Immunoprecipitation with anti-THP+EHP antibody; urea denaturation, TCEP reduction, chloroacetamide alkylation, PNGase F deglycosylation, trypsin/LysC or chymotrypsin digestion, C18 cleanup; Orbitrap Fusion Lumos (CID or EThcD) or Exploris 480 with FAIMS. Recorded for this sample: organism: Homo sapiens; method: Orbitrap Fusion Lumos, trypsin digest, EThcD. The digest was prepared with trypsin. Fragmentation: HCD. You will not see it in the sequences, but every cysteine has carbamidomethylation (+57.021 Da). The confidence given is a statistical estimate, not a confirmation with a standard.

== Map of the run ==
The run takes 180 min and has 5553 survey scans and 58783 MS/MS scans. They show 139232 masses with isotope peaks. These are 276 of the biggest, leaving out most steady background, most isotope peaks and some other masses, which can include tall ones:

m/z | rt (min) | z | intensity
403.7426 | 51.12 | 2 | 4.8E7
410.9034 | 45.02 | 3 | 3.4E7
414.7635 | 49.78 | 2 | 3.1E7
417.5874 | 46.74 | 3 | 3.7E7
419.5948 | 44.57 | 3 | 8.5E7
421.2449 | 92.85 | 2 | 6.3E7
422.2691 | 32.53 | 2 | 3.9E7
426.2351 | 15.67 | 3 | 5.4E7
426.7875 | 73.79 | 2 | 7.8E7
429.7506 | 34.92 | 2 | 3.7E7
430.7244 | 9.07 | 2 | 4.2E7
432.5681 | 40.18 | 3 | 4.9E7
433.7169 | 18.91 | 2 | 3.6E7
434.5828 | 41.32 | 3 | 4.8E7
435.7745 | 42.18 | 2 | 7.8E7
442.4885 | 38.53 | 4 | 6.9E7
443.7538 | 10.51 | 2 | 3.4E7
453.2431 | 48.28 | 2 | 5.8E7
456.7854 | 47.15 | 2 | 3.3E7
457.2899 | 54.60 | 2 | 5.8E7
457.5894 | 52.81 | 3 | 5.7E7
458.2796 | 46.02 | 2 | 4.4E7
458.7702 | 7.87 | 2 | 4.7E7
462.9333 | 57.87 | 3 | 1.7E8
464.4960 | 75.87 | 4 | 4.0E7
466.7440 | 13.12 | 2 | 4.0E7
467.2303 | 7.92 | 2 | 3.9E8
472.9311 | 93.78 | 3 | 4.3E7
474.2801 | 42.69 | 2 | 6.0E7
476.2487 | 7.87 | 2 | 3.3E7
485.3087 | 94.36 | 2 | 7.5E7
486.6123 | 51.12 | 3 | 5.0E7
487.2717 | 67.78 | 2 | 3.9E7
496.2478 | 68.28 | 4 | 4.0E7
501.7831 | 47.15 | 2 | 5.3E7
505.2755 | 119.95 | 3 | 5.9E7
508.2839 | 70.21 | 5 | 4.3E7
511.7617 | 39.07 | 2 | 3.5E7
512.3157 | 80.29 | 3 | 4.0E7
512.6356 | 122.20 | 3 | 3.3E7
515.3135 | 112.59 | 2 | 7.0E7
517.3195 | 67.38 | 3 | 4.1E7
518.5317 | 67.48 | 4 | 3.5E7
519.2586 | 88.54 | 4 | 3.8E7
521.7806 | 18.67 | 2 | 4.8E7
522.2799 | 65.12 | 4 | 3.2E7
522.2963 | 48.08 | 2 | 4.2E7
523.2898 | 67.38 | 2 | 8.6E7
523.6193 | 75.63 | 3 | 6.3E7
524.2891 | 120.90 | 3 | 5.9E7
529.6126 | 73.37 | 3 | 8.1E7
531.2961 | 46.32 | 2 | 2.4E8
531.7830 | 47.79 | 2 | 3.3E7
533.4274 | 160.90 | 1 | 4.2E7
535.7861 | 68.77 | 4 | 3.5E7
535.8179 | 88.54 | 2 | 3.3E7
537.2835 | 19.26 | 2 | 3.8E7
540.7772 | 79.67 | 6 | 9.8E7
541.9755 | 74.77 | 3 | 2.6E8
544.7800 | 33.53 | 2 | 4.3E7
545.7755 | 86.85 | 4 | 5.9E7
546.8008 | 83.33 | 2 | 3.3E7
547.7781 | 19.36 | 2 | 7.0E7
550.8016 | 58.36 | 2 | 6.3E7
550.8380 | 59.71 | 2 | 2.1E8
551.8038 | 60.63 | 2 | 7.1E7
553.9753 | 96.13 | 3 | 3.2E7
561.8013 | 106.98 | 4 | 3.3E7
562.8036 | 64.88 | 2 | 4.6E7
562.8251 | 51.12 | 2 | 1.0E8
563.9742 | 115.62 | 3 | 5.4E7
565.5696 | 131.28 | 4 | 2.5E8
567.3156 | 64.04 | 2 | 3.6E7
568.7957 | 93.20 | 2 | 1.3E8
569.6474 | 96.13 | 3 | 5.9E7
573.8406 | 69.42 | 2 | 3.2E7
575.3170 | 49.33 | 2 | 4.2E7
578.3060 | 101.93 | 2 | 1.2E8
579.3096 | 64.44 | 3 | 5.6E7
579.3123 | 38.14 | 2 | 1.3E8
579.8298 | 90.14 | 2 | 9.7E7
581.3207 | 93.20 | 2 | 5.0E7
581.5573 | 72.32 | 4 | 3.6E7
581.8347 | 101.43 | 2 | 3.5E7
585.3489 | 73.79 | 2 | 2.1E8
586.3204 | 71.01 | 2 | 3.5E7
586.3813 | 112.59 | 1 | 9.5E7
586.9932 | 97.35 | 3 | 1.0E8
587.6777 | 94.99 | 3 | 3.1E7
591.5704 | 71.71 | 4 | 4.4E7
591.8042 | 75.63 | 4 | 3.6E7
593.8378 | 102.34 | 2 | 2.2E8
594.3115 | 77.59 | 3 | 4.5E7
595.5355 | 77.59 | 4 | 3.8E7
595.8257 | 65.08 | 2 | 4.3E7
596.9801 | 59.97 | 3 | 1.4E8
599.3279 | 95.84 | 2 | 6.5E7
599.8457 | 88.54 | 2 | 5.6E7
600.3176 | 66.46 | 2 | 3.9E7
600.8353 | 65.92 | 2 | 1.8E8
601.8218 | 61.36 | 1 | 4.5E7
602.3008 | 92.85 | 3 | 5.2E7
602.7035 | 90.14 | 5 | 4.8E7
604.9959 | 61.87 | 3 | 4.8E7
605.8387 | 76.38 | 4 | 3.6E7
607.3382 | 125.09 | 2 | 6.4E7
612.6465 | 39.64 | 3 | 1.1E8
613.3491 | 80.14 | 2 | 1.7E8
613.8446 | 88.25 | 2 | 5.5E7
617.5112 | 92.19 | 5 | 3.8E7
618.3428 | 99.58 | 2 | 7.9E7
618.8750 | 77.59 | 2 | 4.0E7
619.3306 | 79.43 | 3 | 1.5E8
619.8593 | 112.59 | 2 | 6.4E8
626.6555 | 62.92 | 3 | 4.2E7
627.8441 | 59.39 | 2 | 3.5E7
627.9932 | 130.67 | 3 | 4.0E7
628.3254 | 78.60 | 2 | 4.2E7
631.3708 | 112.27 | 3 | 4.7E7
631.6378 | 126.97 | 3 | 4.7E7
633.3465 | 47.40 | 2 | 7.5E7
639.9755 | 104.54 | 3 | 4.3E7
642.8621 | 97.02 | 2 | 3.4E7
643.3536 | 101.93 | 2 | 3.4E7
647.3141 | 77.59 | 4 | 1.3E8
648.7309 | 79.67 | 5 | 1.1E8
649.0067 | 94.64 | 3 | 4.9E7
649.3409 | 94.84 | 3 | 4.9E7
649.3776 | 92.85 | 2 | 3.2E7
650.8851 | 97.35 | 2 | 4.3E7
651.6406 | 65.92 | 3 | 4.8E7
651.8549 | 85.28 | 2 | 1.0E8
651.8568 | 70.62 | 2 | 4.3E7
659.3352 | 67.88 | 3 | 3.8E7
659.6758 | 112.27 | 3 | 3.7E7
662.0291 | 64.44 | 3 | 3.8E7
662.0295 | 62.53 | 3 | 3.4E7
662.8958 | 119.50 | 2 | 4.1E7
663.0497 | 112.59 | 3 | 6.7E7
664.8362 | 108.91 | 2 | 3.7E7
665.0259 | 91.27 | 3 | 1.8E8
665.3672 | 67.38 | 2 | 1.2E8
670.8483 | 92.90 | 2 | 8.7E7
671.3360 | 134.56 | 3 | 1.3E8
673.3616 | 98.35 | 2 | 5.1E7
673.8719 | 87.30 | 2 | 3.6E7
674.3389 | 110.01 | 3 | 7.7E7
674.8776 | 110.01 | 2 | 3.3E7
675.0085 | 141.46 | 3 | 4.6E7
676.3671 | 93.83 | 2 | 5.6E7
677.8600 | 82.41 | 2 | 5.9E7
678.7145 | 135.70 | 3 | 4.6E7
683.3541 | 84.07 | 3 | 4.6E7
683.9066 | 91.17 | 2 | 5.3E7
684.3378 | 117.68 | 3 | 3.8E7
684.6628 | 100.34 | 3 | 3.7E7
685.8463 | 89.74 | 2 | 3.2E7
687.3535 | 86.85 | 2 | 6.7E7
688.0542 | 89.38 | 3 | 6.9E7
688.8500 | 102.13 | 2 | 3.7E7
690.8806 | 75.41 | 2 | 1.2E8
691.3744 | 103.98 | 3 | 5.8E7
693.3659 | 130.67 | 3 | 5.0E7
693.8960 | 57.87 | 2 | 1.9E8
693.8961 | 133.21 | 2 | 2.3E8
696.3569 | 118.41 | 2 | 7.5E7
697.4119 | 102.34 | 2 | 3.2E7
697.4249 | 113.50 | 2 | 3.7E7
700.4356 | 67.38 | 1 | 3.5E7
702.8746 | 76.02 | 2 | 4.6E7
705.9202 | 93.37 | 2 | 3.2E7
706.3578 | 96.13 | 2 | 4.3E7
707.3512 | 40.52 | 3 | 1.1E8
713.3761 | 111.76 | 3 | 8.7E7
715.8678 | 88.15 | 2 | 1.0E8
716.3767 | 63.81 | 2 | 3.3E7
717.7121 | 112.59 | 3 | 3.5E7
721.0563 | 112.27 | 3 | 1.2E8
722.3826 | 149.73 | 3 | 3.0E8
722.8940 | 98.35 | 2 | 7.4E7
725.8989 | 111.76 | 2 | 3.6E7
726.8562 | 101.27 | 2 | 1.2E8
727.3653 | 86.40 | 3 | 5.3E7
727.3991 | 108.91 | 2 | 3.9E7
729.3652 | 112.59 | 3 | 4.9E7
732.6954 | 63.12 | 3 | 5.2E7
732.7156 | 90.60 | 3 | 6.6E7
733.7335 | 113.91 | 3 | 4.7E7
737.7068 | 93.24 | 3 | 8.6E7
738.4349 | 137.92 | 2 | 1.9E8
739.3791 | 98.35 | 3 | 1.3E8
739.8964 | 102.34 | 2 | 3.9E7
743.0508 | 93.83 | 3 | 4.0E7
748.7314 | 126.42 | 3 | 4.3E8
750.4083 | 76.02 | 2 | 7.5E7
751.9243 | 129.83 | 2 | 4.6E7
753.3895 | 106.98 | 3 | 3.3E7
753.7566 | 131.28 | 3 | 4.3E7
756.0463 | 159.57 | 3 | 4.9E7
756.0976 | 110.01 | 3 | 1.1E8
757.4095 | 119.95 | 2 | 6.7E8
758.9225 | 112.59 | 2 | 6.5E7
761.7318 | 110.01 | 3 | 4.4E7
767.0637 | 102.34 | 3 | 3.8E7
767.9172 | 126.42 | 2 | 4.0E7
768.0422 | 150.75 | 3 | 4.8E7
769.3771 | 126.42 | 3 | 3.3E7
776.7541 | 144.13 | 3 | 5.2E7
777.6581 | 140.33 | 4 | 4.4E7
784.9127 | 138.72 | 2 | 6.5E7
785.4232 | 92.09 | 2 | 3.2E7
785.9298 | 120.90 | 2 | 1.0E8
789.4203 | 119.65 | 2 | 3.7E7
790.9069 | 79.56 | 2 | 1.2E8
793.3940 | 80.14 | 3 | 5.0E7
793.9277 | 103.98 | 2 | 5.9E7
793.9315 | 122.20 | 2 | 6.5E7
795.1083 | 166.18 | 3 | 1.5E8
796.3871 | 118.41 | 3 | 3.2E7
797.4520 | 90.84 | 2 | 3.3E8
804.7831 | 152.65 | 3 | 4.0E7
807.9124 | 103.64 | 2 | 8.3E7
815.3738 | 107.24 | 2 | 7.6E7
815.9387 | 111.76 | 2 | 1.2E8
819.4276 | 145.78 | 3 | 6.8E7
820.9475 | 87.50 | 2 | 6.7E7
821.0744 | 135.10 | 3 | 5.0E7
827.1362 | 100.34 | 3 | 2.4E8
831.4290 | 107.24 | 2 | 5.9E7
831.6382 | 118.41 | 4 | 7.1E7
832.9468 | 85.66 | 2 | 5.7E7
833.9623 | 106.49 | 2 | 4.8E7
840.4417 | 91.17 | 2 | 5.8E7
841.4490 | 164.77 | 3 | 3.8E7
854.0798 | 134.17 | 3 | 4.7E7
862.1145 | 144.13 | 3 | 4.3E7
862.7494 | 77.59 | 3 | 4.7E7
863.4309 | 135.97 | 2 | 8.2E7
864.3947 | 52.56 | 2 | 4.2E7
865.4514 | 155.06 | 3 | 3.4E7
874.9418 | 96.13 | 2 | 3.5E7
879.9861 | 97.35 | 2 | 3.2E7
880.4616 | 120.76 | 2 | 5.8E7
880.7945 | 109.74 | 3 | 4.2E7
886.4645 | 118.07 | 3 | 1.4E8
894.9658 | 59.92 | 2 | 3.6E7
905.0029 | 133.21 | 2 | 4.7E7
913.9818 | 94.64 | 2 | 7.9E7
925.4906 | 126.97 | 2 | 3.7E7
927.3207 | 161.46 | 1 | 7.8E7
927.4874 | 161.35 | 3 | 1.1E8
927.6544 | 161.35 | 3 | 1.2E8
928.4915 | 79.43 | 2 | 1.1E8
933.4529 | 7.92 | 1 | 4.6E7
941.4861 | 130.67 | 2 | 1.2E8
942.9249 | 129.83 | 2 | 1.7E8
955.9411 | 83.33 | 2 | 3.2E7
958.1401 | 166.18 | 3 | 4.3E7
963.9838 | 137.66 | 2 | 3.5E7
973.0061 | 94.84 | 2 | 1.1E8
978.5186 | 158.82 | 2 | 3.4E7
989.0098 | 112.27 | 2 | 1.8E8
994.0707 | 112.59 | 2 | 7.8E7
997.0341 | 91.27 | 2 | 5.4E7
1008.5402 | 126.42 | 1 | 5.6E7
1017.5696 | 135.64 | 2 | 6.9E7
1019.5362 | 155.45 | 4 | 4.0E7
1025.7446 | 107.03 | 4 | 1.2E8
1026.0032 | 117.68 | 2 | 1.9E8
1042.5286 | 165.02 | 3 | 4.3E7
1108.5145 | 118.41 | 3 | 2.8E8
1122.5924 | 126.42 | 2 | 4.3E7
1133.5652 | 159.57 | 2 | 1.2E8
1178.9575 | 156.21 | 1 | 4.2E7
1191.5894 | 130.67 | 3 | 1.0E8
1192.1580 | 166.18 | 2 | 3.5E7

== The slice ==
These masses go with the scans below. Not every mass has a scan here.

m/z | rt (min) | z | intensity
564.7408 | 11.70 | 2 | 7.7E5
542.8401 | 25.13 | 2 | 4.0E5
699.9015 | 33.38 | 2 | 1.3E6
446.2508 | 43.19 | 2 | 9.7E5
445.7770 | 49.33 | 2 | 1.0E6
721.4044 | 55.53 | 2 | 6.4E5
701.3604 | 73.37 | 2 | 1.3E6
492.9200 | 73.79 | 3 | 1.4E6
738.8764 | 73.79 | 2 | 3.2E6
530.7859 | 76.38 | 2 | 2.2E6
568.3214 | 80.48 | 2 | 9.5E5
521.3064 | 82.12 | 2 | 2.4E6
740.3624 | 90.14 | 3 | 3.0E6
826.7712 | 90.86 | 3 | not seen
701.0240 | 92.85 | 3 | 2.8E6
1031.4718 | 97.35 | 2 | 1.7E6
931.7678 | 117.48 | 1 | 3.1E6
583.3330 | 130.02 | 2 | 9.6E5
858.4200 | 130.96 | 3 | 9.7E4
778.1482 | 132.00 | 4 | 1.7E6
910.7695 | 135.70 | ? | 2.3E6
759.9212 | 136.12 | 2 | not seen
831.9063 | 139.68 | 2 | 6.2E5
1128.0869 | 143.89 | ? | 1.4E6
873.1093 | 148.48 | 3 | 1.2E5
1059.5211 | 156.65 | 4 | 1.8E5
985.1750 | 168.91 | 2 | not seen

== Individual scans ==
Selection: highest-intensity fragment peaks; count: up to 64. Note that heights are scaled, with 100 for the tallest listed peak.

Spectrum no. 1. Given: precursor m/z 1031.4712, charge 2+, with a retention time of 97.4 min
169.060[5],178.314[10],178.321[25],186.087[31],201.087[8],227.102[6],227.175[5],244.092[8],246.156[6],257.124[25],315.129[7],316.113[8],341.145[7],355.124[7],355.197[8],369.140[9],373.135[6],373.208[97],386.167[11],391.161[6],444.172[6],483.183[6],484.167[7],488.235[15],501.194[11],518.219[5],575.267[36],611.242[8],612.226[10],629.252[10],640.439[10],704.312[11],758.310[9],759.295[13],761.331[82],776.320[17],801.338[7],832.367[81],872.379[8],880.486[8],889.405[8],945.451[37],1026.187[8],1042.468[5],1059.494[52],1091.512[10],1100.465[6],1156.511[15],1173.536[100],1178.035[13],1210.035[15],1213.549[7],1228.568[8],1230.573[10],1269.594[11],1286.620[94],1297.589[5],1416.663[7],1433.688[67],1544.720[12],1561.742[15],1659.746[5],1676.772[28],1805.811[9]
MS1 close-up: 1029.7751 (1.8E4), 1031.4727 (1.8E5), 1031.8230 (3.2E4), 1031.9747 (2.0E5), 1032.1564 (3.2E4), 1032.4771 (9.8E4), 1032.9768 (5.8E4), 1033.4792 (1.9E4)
Peaks accounted for:
mz,ion
169.060,b2-NH3
186.087,b2
201.087,AE internal
227.102,PE internal
244.092,DQ internal
257.124,b3
315.129,NAE internal
316.113,AED internal
355.124,EDQ-H2O internal
355.197,y3-H2O
369.140,b4-NH3
373.135,EDQ internal
373.208,y3
386.167,b4
391.161,DQF internal
444.172,AEDQ internal
483.183,b5-H2O
484.167,b5-NH3
488.235,y4
501.194,b5
575.267,y5
611.242,b6-H2O
612.226,b6-NH3
629.252,b6
704.312,y6
758.310,b7-H2O
759.295,b7-NH3
761.331,y7
776.320,b7
832.367,y8
872.379,b8-NH3
889.405,b8
945.451,y9
1042.468,y10-NH3
1059.494,y10
1100.465,b10-NH3
1156.511,y11-NH3
1173.536,y11
1213.549,b11-NH3
1230.573,b11
1269.594,y12-NH3
1286.620,y12
1416.663,y13-NH3
1433.688,y13
1544.720,y14-NH3
1561.742,y14
1659.746,y15-NH3
1676.772,y15
1805.811,y16
Sequences that fit:
  ANAEDQFLNNLAGESDPEK | near certain, 99%

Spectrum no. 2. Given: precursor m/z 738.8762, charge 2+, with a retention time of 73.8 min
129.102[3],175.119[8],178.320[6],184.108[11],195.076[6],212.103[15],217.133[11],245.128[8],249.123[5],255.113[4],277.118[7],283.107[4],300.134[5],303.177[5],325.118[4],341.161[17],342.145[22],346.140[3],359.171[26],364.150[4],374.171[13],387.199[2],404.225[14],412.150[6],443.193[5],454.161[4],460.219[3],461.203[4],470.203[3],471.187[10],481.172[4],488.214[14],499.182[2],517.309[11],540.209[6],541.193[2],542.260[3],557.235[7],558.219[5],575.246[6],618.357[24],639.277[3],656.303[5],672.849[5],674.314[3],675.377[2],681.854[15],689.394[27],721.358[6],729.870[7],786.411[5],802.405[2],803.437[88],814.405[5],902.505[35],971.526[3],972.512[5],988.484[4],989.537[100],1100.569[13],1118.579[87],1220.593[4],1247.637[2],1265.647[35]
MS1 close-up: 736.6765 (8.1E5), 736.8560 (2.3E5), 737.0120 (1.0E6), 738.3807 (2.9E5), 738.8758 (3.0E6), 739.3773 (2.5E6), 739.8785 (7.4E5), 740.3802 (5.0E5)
Peaks accounted for:
mz,ion
175.119,y1
184.108,a2
195.076,b2-NH3
212.103,b2
217.133,PF-CO internal
245.128,PF internal
249.123,FE-CO internal
277.118,FE internal
303.177,y2
341.161,b3-H2O
342.145,b3-NH3
346.140,FES-H2O internal
359.171,b3
364.150,FES internal
374.171,PFE internal
387.199,y3-NH3
404.225,y3
460.219,a4
461.203,PFES internal
470.203,b4-H2O
471.187,b4-NH3
488.214,b4
517.309,y4
557.235,b5-H2O
558.219,b5-NH3
575.246,b5
618.357,y5
656.303,b6-H2O
672.849,y12-H2O^2
674.314,b6
681.854,y12^2
689.394,y6
729.870,precursor-H2O^2
786.411,y7-NH3
803.437,y7
902.505,y8
971.526,y9-H2O
972.512,y9-NH3
989.537,y9
1100.569,y10-H2O
1118.579,y10
1247.637,y11-H2O
1265.647,y11
Sequences that fit:
  NPFESVNATLTQR | near certain, 99%

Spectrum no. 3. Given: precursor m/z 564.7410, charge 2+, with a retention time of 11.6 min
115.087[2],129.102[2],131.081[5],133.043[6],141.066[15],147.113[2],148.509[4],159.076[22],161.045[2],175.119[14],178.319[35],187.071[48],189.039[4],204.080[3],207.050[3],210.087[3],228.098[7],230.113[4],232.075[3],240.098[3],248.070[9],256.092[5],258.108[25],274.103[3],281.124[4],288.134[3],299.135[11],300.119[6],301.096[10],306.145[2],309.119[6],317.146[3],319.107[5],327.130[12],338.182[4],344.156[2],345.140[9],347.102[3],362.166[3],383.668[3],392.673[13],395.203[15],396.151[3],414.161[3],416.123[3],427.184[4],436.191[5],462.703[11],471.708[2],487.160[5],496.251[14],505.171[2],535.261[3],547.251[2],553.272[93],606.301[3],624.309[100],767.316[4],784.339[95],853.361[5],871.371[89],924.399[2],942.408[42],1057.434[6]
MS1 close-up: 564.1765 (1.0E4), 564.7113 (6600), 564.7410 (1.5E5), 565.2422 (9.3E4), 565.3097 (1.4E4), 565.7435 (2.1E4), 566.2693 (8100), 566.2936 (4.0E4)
Peaks accounted for:
mz,ion
133.043,imm(C(cam))
159.076,a2
175.119,y1
187.071,b2
204.080,CA-CO internal
230.113,a3
232.075,CA internal
240.098,b3-H2O
248.070,SC internal
256.092,DAS-H2O internal
258.108,b3
274.103,DAS internal
301.096,ASC-H2O internal
317.146,a4
319.107,ASC internal
327.130,b4-H2O
338.182,y2
345.140,b4
383.668,y7-H2O^2
392.673,y7^2
395.203,y3
427.184,y8-H2O^2
436.191,y8^2
462.703,y9-H2O^2
471.708,y9^2
487.160,b5-H2O
496.251,y4
505.171,b5
535.261,y5-H2O
553.272,y5
606.301,y6-H2O
624.309,y6
767.316,y7-NH3
784.339,y7
853.361,y8-H2O
871.371,y8
924.399,y9-H2O
942.408,y9
1057.434,y10
Sequences that fit:
  ADASCAGTGYR | near certain, 99%

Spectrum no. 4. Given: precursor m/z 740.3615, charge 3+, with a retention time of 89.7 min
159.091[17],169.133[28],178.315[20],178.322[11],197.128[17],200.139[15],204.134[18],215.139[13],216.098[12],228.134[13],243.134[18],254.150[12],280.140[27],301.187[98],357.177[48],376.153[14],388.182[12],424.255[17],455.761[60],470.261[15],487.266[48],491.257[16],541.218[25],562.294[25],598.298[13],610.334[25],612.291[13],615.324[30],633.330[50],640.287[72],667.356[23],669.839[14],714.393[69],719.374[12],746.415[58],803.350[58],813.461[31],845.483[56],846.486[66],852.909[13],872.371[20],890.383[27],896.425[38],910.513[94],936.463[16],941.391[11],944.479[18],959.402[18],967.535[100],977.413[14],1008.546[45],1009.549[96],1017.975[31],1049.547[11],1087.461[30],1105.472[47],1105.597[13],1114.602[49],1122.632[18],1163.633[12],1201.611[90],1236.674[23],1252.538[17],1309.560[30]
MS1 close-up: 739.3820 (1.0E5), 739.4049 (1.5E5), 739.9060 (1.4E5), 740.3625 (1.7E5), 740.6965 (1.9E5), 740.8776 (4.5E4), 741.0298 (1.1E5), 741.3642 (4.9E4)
Peaks accounted for:
mz,ion
159.091,imm(W)
204.134,y2
254.150,GPV internal
301.187,y3
424.255,PVVQ internal
455.761,y8^2
487.266,y4
598.298,y5-NH3
610.334,PVVQW internal
615.324,y5
714.393,y6
813.461,y7
910.513,y8
967.535,y9
1114.602,y10
Sequences that fit:
  DQ(+0.98)SHTVYSSPFGPVVQWPGK isolated at M+2 | very likely, 85%
  something else | long shot, 15%

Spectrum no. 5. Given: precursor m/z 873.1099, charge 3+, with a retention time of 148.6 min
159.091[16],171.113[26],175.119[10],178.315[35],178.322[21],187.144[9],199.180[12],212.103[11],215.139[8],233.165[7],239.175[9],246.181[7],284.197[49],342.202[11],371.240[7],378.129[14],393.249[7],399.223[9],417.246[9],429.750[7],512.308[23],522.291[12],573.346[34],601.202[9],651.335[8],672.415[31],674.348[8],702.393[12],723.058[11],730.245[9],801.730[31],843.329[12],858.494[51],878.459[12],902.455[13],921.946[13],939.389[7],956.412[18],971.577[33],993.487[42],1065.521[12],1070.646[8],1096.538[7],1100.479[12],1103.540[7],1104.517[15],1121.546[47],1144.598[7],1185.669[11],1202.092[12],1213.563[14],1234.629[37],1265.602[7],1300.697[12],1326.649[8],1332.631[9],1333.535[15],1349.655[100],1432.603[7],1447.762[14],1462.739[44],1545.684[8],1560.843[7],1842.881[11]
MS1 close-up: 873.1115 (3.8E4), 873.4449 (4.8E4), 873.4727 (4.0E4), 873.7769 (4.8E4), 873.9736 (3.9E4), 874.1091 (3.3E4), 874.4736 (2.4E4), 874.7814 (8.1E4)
Peaks accounted for:
mz,ion
159.091,imm(W)
175.119,y1
187.144,a2
215.139,b2
284.197,a3
378.129,FDD internal
429.750,y7^2
573.346,y5
601.202,PNNCD internal
672.415,y6
730.245,PNNCDE internal
801.730,y20^3
858.494,y7
971.577,y8
1070.646,y9
1096.538,y18^2
1185.669,y10
1202.092,y20^2
1300.697,y11
1447.762,y12
1560.843,y13
Sequences that fit:
  LTPNNCDELLFDDVLWVAQAKR | near certain, 99%

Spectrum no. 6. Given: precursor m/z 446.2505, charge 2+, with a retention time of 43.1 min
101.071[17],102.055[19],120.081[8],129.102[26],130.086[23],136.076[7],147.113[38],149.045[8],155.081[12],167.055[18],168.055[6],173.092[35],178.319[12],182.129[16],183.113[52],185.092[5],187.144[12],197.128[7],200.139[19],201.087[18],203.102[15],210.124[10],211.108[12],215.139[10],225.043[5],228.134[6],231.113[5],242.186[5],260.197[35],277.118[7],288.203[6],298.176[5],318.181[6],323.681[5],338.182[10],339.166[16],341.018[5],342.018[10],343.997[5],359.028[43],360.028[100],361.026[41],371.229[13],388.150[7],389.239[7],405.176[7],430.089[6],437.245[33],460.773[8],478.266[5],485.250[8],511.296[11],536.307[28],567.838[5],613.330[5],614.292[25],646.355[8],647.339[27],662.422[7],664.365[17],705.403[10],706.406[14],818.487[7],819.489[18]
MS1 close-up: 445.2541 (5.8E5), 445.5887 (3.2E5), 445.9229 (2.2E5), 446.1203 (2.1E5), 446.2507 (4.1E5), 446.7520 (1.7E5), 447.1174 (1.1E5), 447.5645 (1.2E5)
Peaks accounted for:
mz,ion
101.071,a1
102.055,imm(E)
120.081,imm(F)
129.102,y1-H2O
130.086,y1-NH3
147.113,y1
200.139,a2
210.124,b2-H2O
211.108,b2-NH3
228.134,b2
242.186,y2-H2O
260.197,y2
323.681,y5-H2O^2
338.182,b3-H2O
339.166,b3-NH3
371.229,y3-H2O
389.239,y3
405.176,QFE internal
437.245,precursor-H2O^2
485.250,b4-H2O
536.307,y4
614.292,b5-H2O
646.355,y5-H2O
647.339,y5-NH3
664.365,y5
Sequences that fit:
  QVQFELK | near certain, 99%

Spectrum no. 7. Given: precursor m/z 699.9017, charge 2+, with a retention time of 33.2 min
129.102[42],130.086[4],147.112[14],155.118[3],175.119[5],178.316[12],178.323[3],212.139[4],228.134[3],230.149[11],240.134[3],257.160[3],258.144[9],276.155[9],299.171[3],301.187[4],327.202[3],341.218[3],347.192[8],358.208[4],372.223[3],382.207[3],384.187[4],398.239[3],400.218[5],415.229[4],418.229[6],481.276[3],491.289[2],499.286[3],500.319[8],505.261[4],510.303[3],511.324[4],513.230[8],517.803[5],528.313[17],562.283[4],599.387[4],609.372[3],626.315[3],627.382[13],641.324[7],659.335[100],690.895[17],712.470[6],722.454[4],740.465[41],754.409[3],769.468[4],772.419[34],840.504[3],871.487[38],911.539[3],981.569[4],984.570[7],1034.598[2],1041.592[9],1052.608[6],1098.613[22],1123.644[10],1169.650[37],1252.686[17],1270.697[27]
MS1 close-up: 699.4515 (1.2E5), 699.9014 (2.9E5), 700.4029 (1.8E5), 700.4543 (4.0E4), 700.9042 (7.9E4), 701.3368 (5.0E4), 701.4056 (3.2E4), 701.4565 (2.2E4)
Peaks accounted for:
mz,ion
129.102,y1-H2O
130.086,y1-NH3
147.112,y1
212.139,b2-H2O
228.134,GGI internal
230.149,b2
258.144,y2-H2O
276.155,y2
299.171,AGGI internal
301.187,b3
327.202,GGIV internal
347.192,y3
358.208,b4
384.187,PGSAA internal
400.218,y4-H2O
415.229,b5
418.229,y4
491.289,b11^2
500.319,a6
505.261,y5
510.303,b6-H2O
513.230,PGSAAE internal
517.803,b12-H2O^2
528.313,b6
562.283,y6
599.387,a7
609.372,b7-H2O
627.382,b7
641.324,y7-H2O
659.335,y7
690.895,precursor-H2O^2
712.470,a8
722.454,b8-H2O
740.465,b8
754.409,y8-H2O
772.419,y8
871.487,y9
981.569,b11
984.570,y10
1034.598,b12-H2O
1041.592,y11
1052.608,b12
1098.613,y12
1123.644,b13
1169.650,y13
1252.686,b14
1270.697,y14
Sequences that fit:
  KTAGGIVLPGSAAEK | near certain, 99%

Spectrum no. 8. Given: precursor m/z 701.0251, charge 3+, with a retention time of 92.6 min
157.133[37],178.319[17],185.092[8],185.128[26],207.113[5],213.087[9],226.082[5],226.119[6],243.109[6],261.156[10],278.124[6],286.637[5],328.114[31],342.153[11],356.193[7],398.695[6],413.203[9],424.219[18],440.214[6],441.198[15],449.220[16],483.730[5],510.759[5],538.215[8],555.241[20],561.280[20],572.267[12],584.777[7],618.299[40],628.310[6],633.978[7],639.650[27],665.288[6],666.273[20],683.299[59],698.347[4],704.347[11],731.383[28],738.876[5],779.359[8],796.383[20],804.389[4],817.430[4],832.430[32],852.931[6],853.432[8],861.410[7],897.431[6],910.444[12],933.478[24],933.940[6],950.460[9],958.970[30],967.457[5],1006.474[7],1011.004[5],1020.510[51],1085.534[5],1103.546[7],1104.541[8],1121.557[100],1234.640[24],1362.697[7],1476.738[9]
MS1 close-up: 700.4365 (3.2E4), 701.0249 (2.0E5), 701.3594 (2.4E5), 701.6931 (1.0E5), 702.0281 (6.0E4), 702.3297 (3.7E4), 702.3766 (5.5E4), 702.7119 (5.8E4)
Peaks accounted for:
mz,ion
157.133,a2
185.092,PD-CO internal
185.128,b2
213.087,PD internal
243.109,NQ internal
261.156,y2
328.114,PDD internal
356.193,LNQ internal
424.219,y3
441.198,PDDL internal
510.759,y9^2
555.241,PDDLN internal
561.280,y4
618.299,y5
639.650,y17^3
683.299,PDDLNQ internal
731.383,y6
738.876,y13^2
832.430,y7
852.931,y15^2
853.432,y15^2 iso1
910.444,y16^2
933.478,y8
950.460,y17-NH3^2
958.970,y17^2
1020.510,y9
1103.546,y10-H2O
1104.541,y10-NH3
1121.557,y10
1234.640,y11
1362.697,y12
1476.738,y13
Sequences that fit:
  LAPDDLNQITSTTLGHYNK | near certain, 99%

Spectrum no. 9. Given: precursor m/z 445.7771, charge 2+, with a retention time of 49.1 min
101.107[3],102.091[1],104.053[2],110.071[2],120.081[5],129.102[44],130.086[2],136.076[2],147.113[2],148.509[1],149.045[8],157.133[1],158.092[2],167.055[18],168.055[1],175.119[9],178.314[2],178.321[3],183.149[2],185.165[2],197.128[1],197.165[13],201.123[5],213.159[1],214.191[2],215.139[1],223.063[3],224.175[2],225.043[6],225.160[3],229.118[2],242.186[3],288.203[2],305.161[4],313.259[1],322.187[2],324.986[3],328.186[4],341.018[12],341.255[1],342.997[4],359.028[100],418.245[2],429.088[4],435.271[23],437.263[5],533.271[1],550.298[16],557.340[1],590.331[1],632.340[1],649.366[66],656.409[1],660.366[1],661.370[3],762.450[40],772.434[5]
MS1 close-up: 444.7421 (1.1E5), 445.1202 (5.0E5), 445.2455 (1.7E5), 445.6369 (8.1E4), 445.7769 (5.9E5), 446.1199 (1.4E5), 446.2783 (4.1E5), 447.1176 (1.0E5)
Peaks accounted for:
mz,ion
101.107,a1
120.081,imm(F)
158.092,y1-NH3
175.119,y1
185.165,IV-CO internal
201.123,DL-CO internal
213.159,IV internal
214.191,a2
224.175,b2-H2O
225.160,b2-NH3
229.118,DL internal
242.186,b2
305.161,y2-NH3
313.259,a3
322.187,y2
328.186,IVD internal
341.255,b3
418.245,y3-NH3
435.271,y3
437.263,precursor-NH3^2
533.271,y4-NH3
550.298,y4
632.340,y5-NH3
649.366,y5
762.450,y6
Sequences that fit:
  KIVDLFR | near certain, 99%

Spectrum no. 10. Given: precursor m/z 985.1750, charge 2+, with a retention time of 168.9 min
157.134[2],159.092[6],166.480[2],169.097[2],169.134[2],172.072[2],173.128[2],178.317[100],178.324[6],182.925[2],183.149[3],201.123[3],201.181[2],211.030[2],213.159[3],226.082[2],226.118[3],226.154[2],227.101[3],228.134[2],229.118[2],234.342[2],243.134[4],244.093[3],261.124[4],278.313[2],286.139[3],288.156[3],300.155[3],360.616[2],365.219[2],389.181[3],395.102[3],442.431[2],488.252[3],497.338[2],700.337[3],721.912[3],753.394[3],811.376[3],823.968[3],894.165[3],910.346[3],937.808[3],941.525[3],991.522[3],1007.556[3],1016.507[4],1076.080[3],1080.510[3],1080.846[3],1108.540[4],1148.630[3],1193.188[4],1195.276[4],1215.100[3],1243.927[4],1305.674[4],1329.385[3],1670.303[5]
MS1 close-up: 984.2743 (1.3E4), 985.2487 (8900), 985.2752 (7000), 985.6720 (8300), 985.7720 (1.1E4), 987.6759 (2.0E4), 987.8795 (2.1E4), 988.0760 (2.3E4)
Peaks accounted for: none made
Sequences that fit: unknown

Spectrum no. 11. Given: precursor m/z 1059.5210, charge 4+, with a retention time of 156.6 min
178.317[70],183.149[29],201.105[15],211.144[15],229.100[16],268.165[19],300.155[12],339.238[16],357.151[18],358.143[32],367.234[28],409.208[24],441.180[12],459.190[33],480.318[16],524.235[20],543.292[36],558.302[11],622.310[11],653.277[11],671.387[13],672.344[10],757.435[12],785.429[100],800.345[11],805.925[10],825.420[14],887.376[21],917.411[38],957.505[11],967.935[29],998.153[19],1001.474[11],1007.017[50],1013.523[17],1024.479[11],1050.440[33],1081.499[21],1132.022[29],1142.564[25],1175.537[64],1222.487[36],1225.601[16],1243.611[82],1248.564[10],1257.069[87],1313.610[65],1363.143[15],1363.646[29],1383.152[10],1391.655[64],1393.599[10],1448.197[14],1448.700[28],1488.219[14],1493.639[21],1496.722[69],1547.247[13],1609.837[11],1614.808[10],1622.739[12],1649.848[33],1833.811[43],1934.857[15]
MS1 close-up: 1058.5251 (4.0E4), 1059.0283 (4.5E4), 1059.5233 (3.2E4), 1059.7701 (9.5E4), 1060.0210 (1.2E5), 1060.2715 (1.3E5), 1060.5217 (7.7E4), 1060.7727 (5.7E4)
Peaks accounted for:
mz,ion
183.149,LP-CO internal
201.105,PM-CO internal
211.144,LP internal
229.100,PM internal
268.165,GLP internal
358.143,PME internal
367.234,PIGV internal
409.208,y3
459.190,PMET internal
480.318,PIGVI internal
524.235,y4
543.292,PFAGGL internal
558.302,b6
622.310,b13^2
653.277,y5
672.344,b8
757.435,a9
785.429,b9
800.345,y6
887.376,y7
917.411,y16^2
967.935,y17^2
998.153,y27^3
1013.523,b11
1024.479,y18^2
1050.440,y8
1081.499,y19^2
1132.022,y20^2
1142.564,b12
1175.537,y21^2
1222.487,y10
1225.601,b13-H2O
1243.611,b13
1248.564,y22-NH3^2
1257.069,y22^2
1313.610,y23^2
1363.143,y24^2
1363.646,b39^3
1383.152,y25-NH3^2
1391.655,y25^2
1448.197,y26^2
1448.700,y26^2 iso1
1488.219,y27-NH3^2
1493.639,y13
1496.722,y27^2
1547.247,y28^2
1609.837,b17
1833.811,y16
1934.857,y17
Sequences that fit:
  GGKPFAGGLPMETPIGVIYSTNITPDKTGLGDYSFEDFDK | near certain, 99%

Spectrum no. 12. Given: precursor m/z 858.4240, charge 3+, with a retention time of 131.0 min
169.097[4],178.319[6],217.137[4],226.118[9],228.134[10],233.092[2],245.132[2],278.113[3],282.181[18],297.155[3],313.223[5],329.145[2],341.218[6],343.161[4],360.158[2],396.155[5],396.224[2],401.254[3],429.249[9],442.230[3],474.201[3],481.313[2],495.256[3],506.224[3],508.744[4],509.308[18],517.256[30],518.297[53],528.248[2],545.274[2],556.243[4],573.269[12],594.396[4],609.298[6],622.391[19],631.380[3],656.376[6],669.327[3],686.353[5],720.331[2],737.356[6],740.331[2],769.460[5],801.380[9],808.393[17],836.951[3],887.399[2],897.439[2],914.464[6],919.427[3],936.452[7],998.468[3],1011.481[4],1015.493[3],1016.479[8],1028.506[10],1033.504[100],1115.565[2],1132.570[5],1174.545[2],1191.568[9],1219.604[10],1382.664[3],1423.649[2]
Peaks accounted for:
mz,ion
217.137,a2
226.118,PQ internal
228.134,IN internal
245.132,b2
278.113,NY internal
297.155,PQA internal
329.145,DNV internal
343.161,LDN internal
360.158,b3
396.224,VPQA internal
442.230,LDNV internal
474.201,b4
495.256,y4
506.224,DINY internal
508.744,y9-NH3^2
517.256,y9^2
545.274,a5
556.243,b5-NH3
573.269,b5
609.298,y5
669.327,b6-NH3
686.353,b6
720.331,y6-NH3
737.356,y6
801.380,b7
808.393,y7
897.439,b8-NH3
914.464,b8
919.427,y8-NH3
936.452,y8
1011.481,b9-NH3
1015.493,y9-H2O
1016.479,y9-NH3
1028.506,b9
1033.504,y9
1132.570,y10
1174.545,b10-NH3
1191.568,b10
1219.604,y11
1382.664,y12
1423.649,b12-H2O
Sequences that fit:
  MLDNVIDINYYSVPQAQNSNFK | very likely, 90%

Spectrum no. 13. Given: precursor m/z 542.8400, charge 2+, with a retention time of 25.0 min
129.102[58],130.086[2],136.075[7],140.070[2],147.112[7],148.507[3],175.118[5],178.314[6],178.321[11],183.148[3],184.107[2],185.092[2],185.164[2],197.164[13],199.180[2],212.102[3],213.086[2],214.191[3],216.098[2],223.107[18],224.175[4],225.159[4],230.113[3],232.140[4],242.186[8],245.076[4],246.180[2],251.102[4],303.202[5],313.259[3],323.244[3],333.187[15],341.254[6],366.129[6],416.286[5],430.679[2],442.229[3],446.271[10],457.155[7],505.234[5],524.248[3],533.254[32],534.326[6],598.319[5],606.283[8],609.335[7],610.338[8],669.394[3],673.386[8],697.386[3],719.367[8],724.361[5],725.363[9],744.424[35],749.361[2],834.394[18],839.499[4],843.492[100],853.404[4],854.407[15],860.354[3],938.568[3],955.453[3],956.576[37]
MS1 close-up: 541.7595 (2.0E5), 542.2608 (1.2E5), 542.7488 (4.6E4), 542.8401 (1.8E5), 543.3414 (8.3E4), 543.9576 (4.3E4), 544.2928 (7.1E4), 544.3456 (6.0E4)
Peaks accounted for:
mz,ion
129.102,y1-H2O
130.086,y1-NH3
147.112,y1
214.191,a2
224.175,b2-H2O
225.159,b2-NH3
242.186,b2
246.180,y2
303.202,y3
313.259,a3
323.244,b3-H2O
341.254,b3
416.286,y4
442.229,AEQL internal
534.326,precursor-NH3^2
669.394,b6
673.386,y6
744.424,y7
839.499,b8
843.492,y8
938.568,b9
956.576,y9
Sequences that fit:
  KIVAEQLGVK | near certain, 99%
Likely interfering peptide: QTEDYITGR (2+, m/z 541.76): y1 175.118, b2 230.113, y2 232.140, y3 333.187, y4 446.271, y5 609.335, y6 724.361, y7 853.404

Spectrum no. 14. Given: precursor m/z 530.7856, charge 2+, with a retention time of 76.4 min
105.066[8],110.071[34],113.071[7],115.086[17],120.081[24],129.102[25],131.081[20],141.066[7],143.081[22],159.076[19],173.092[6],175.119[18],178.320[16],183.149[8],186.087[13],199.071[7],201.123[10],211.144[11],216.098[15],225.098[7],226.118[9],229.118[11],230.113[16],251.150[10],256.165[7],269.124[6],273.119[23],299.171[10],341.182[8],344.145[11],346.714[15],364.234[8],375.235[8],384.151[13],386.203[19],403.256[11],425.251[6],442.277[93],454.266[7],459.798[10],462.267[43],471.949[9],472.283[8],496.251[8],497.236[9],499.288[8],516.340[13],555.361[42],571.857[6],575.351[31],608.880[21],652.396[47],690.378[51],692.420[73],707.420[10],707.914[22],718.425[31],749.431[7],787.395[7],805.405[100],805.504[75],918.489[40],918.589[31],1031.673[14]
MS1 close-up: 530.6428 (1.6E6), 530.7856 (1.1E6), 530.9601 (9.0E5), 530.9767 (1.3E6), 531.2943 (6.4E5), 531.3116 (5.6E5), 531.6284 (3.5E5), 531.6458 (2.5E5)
Peaks accounted for:
mz,ion
115.086,a2
143.081,b2
256.165,b3
344.145,LDD internal
375.235,y3
462.267,y4
575.351,y5
690.378,y6
787.395,y7-H2O
805.405,y7
918.489,y8
Sequences that fit:
  AALDDLSSRL | near certain, 99%

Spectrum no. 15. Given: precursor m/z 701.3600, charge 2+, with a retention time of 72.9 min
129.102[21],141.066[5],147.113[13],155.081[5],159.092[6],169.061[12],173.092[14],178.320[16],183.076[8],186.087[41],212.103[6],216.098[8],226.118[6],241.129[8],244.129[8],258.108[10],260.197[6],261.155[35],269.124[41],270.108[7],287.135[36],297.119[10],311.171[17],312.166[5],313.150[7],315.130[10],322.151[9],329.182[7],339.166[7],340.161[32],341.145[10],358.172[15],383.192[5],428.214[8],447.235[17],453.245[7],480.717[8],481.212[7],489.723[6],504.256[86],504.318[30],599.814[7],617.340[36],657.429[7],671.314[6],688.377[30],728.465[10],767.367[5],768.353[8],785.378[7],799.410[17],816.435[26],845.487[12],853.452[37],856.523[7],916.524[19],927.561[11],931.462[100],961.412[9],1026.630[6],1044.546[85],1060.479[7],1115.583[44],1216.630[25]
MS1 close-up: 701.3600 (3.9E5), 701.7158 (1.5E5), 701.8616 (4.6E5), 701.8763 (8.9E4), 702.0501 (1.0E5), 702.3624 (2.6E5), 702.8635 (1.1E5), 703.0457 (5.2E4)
Peaks accounted for:
mz,ion
129.102,y1-H2O
147.113,y1
155.081,TA-H2O internal
159.092,imm(W)
169.061,b2-NH3
173.092,TA internal
186.087,b2
216.098,NT internal
244.129,y2-NH3
261.155,y2
269.124,b3-H2O
270.108,b3-NH3
287.135,b3
315.130,DQA internal
340.161,b4-H2O
341.145,b4-NH3
358.172,b4
428.214,ALDQ internal
447.235,y3
453.245,b5-H2O
504.256,y4
599.814,y11-H2O^2
617.340,y5
688.377,y6
767.367,b8-H2O
768.353,b8-NH3
785.378,b8
799.410,y7-NH3
816.435,y7
931.462,y8
1044.546,y9
1115.583,y10
1216.630,y11
Sequences that fit:
  ANTALDQAIGWNK | near certain, 99%

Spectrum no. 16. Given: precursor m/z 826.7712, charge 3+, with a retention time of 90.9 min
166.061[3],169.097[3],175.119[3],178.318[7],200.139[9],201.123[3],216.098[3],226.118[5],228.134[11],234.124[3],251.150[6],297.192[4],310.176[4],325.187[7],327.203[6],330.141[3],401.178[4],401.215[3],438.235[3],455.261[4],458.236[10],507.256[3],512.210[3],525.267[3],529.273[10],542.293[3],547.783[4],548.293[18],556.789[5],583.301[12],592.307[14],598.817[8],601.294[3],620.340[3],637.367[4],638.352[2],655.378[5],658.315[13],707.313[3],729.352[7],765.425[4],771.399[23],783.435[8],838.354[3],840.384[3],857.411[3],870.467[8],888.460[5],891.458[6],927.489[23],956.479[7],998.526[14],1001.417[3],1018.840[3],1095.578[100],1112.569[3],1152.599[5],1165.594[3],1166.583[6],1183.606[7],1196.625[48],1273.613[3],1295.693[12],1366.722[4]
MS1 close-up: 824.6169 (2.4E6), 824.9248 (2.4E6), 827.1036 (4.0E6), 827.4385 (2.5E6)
Peaks accounted for:
mz,ion
169.097,PA internal
175.119,y1
200.139,a2
201.123,SL internal
216.098,QS internal
226.118,PAG internal
228.134,b2
310.176,b3-NH3
325.187,PAGV internal
327.203,b3
330.141,SQN internal
401.178,SQNA internal
401.215,y3
438.235,b4-NH3
455.261,b4
458.236,y4
525.267,b5-NH3
529.273,y5
542.293,b5
548.293,y11^2
598.817,y12^2
637.367,b6-H2O
638.352,b6-NH3
655.378,b6
658.315,y6
765.425,b7-H2O
771.399,y7
783.435,b7
870.467,b8
927.489,y9
998.526,b9
1095.578,y11
1112.569,b10
1165.594,b11-H2O
1166.583,b11-NH3
1183.606,b11
1196.625,y12
1295.693,y13
1366.722,y14
Sequences that fit:
  QVVQSLQSQNAVTPAGVIEAGPER | near certain, 99%

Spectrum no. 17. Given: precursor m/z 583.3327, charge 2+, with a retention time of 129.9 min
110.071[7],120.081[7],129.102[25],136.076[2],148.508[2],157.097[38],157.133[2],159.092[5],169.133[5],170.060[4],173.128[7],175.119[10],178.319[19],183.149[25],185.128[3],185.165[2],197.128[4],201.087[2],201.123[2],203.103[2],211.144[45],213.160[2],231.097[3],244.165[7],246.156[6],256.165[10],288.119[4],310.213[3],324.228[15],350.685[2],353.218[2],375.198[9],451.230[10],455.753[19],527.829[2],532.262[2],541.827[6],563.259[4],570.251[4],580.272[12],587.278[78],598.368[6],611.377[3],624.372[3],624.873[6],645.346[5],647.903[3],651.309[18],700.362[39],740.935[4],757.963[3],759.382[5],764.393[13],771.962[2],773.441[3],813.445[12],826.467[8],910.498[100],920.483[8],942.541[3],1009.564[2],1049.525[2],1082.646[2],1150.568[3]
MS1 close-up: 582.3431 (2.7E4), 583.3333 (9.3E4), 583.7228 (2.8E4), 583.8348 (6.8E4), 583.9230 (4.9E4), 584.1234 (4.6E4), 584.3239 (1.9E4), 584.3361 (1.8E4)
Peaks accounted for:
mz,ion
129.102,a1
157.097,b1
169.133,VP-CO internal
175.119,y1
183.149,PI-CO internal
197.128,VP internal
201.087,EA internal
211.144,PI internal
246.156,y2
256.165,b2
310.213,VPI internal
324.228,PII internal
350.685,y6^2
353.218,b3
375.198,y3
455.753,y8^2
570.251,y5-NH3
587.278,y5
700.362,y6
813.445,y7
910.498,y8
1009.564,y9
Sequences that fit:
  (+43.01)-IVPIIPDEAR | very likely, 90%

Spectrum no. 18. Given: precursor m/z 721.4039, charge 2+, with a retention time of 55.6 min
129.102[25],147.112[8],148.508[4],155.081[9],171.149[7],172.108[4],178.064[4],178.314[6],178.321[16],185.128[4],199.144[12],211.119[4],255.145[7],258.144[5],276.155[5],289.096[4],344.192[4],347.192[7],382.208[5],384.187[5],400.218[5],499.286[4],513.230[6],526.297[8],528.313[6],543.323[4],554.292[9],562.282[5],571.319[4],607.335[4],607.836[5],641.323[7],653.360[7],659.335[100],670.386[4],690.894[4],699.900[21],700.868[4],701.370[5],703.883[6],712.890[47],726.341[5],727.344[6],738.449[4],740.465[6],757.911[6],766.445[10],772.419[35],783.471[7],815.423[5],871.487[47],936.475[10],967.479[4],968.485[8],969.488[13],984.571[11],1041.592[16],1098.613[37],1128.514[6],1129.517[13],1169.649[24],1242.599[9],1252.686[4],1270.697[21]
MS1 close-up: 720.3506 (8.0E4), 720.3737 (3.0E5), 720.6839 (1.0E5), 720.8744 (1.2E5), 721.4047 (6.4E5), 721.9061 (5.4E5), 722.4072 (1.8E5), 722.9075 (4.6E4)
Relative to scan 7, this peptide measures about 43.00 Da heavier. Recurring here: that scan's y7, y8, y9, y10, y11, y12, y13 and y14. Moved by the same mass: that scan's b3 to 344.192, b6 to 571.319, b7 to 670.386, b8 to 783.471.
Peaks accounted for:
mz,ion
129.102,y1-H2O
147.112,y1
155.081,PG internal
172.108,b1
255.145,b2-H2O
258.144,y2-H2O
276.155,y2
344.192,b3
347.192,y3
384.187,b4-NH3
400.218,y4-H2O
513.230,PGSAAE internal
543.323,a6
554.292,b6-NH3
562.282,y6
571.319,b6
641.323,y7-H2O
653.360,b7-NH3
659.335,y7
670.386,b7
712.890,precursor-NH3^2
766.445,b8-NH3
772.419,y8
783.471,b8
871.487,y9
984.571,y10
1041.592,y11
1098.613,y12
1169.649,y13
1252.686,y14-H2O
1270.697,y14
Sequences that fit:
  (+43.01)-KTAGGIVLPGSAAEK | very likely, 85%
  K(+43.01)TAGGIVLPGSAAEK | long shot, 5%

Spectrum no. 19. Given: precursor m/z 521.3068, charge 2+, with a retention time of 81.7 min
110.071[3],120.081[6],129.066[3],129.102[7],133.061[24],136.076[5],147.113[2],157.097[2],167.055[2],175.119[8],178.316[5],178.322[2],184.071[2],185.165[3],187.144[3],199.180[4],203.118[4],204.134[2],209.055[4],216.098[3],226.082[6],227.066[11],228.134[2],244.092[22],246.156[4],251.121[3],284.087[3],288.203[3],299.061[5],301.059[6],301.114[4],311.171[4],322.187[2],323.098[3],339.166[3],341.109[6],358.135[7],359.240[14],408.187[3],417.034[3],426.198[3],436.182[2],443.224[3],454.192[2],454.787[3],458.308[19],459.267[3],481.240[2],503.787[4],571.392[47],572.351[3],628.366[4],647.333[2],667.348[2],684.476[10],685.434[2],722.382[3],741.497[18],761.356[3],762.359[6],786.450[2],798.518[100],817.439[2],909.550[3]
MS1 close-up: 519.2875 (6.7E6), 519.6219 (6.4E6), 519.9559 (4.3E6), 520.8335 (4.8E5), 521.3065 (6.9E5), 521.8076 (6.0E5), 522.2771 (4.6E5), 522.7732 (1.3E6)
Peaks accounted for:
mz,ion
175.119,y1
216.098,a2
226.082,b2-H2O
227.066,b2-NH3
228.134,GGI internal
244.092,b2
284.087,b3-NH3
288.203,y2
301.114,b3
341.109,b4-NH3
358.135,b4
359.240,y3
454.192,b5-NH3
458.308,y4
571.392,y5
684.476,y6
741.497,y7
798.518,y8
909.550,y9-NH3
Sequences that fit:
  DQGGILVALR | near certain, 99%

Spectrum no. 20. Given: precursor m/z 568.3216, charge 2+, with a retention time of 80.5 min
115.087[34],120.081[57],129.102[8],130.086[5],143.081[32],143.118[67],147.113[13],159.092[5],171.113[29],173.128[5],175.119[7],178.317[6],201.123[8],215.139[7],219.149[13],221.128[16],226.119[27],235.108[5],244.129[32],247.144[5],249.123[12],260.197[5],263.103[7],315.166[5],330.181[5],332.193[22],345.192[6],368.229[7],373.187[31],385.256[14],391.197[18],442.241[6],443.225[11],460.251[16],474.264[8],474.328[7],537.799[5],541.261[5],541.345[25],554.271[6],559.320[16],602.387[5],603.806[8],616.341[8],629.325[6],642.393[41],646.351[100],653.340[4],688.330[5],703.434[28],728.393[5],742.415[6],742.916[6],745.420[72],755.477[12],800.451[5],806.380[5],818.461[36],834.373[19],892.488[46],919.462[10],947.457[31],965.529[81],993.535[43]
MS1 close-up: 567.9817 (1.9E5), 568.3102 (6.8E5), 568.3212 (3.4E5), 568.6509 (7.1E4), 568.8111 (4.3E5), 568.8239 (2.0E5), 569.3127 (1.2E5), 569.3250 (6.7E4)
Peaks accounted for:
mz,ion
120.081,imm(F)
129.102,y1-H2O
130.086,y1-NH3
143.118,a2
147.113,y1
171.113,b2
260.197,y2
474.264,y8-H2O^2
474.328,y4
559.320,precursor-H2O^2
602.387,y5
703.434,y6
800.451,y7-H2O
818.461,y7
965.529,y8
Sequences that fit:
  AVFDTQTLLK | near certain, 99%

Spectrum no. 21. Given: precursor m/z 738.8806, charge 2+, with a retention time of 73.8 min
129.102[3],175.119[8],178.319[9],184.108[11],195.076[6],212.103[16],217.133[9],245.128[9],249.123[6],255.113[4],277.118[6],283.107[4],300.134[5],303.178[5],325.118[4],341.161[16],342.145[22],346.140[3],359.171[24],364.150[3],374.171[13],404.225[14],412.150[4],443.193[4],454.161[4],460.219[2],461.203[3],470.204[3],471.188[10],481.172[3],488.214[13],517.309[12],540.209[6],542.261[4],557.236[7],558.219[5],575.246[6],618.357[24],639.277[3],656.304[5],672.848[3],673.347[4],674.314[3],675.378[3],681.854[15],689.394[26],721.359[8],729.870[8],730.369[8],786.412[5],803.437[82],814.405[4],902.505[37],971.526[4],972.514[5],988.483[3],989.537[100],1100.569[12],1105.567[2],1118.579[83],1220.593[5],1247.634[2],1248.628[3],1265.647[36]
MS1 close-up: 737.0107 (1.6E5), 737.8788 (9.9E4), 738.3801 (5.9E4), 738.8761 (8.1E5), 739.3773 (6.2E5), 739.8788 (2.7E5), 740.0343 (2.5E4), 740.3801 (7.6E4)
Same precursor as scan 2 and at about the same time. Shared peaks include scan 2's y5, y6, y7, y8, y9, y10, y11 and y12^2.
Peaks accounted for:
mz,ion
175.119,y1
184.108,a2
195.076,b2-NH3
212.103,b2
217.133,PF-CO internal
245.128,PF internal
249.123,FE-CO internal
277.118,FE internal
303.178,y2
341.161,b3-H2O
342.145,b3-NH3
346.140,FES-H2O internal
359.171,b3
364.150,FES internal
374.171,PFE internal
404.225,y3
460.219,a4
461.203,PFES internal
470.204,b4-H2O
471.188,b4-NH3
488.214,b4
517.309,y4
557.236,b5-H2O
558.219,b5-NH3
575.246,b5
618.357,y5
656.304,b6-H2O
672.848,y12-H2O^2
673.347,y12-NH3^2
674.314,b6
681.854,y12^2
689.394,y6
729.870,precursor-H2O^2
730.369,precursor-NH3^2
786.412,y7-NH3
803.437,y7
902.505,y8
971.526,y9-H2O
972.514,y9-NH3
989.537,y9
1100.569,y10-H2O
1118.579,y10
1247.634,y11-H2O
1248.628,y11-NH3
1265.647,y11
Sequences that fit:
  NPFESVNATLTQR | very likely, 90%

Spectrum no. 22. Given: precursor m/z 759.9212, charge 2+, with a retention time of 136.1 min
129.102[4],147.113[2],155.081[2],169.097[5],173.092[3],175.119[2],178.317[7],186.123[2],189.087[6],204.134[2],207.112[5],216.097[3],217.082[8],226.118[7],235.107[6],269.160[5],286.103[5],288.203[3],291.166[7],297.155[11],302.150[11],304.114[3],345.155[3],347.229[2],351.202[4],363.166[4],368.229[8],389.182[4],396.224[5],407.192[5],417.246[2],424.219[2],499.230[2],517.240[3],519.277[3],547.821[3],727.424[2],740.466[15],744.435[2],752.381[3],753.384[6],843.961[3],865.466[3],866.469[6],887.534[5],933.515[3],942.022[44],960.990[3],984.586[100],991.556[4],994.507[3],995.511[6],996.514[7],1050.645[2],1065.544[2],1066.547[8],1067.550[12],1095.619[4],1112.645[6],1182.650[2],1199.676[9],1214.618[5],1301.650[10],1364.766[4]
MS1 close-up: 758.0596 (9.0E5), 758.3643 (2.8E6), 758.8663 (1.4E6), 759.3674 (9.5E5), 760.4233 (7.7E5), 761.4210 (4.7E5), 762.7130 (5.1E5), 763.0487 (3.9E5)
Peaks accounted for:
mz,ion
155.081,b2-H2O
173.092,b2
175.119,y1
207.112,FS-CO internal
216.097,SQ internal
226.118,QP internal
235.107,FS internal
288.203,y2
302.150,b3-H2O
345.155,FSQ-H2O internal
363.166,FSQ internal
389.182,b4-H2O
407.192,b4
417.246,y3
517.240,b5-H2O
547.821,y9-H2O^2
740.466,y6
887.534,y7
984.586,y8
1095.619,y9-NH3
1112.645,y9
1182.650,y10-NH3
1199.676,y10
1214.618,b11-NH3
Sequences that fit:
  ATFSQPFPLLELR | near certain, 99%
Likely interfering peptide: SESFAELFEESLK (2+, m/z 758.37): y1 147.113, b2 217.082, b3 304.114, y3 347.229, y6 752.381, y7 865.466, y8 994.507, y9 1065.544

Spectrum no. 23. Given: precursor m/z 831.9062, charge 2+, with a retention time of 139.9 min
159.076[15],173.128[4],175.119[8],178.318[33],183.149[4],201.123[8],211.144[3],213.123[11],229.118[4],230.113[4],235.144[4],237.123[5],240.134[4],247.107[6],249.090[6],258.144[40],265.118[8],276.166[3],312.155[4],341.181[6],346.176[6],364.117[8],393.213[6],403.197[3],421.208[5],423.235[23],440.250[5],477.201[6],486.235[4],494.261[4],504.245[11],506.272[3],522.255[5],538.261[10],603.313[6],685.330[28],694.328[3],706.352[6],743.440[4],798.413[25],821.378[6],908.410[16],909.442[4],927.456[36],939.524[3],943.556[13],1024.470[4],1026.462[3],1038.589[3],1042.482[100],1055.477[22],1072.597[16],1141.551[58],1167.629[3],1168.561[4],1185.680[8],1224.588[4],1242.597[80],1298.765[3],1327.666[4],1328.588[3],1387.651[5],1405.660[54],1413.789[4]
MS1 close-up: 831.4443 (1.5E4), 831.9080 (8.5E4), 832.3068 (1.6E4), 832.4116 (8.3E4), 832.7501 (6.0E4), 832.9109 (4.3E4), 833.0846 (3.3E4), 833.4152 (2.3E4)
Peaks accounted for:
mz,ion
159.076,b2
173.128,TV-CO internal
175.119,y1
201.123,TV internal
237.123,YT-CO internal
240.134,b3-H2O
247.107,YT-H2O internal
258.144,b3
265.118,YT internal
276.166,y2
393.213,a4
403.197,b4-H2O
421.208,b4
423.235,y3
494.261,a5
504.245,b5-H2O
522.255,b5
538.261,y4
603.313,b6-H2O
685.330,y5
694.328,y11-H2O^2
798.413,y6
909.442,y7-H2O
927.456,y7
1024.470,y8-H2O
1042.482,y8
1141.551,y9
1224.588,y10-H2O
1242.597,y10
1387.651,b12
1405.660,y11
Sequences that fit:
  TGVYTVDEIFDFTR | near certain, 99%

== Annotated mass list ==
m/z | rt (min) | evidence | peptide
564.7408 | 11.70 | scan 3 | ADASCAGTGYR
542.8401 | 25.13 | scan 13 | KIVAEQLGVK
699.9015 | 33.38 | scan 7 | KTAGGIVLPGSAAEK
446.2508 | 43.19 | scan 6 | QVQFELK
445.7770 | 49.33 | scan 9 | KIVDLFR
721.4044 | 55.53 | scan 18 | (+43.01)-KTAGGIVLPGSAAEK (site uncertain)
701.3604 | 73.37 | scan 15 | ANTALDQAIGWNK
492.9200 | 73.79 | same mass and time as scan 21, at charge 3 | NPFESVNATLTQR
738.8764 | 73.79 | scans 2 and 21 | NPFESVNATLTQR
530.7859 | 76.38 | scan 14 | AALDDLSSRL
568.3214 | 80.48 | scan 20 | AVFDTQTLLK
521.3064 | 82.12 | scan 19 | DQGGILVALR
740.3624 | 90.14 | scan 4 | DQ(+0.98)SHTVYSSPFGPVVQWPGK isolated at M+2
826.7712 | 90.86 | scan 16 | QVVQSLQSQNAVTPAGVIEAGPER
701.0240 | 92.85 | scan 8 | LAPDDLNQITSTTLGHYNK
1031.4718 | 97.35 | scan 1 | ANAEDQFLNNLAGESDPEK
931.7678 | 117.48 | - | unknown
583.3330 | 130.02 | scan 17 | (+43.01)-IVPIIPDEAR
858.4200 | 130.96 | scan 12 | MLDNVIDINYYSVPQAQNSNFK
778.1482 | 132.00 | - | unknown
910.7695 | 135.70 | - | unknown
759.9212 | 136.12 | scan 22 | ATFSQPFPLLELR
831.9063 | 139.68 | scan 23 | TGVYTVDEIFDFTR
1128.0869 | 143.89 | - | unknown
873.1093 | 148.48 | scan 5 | LTPNNCDELLFDDVLWVAQAKR
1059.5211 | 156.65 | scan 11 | GGKPFAGGLPMETPIGVIYSTNITPDKTGLGDYSFEDFDK
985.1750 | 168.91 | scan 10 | unknown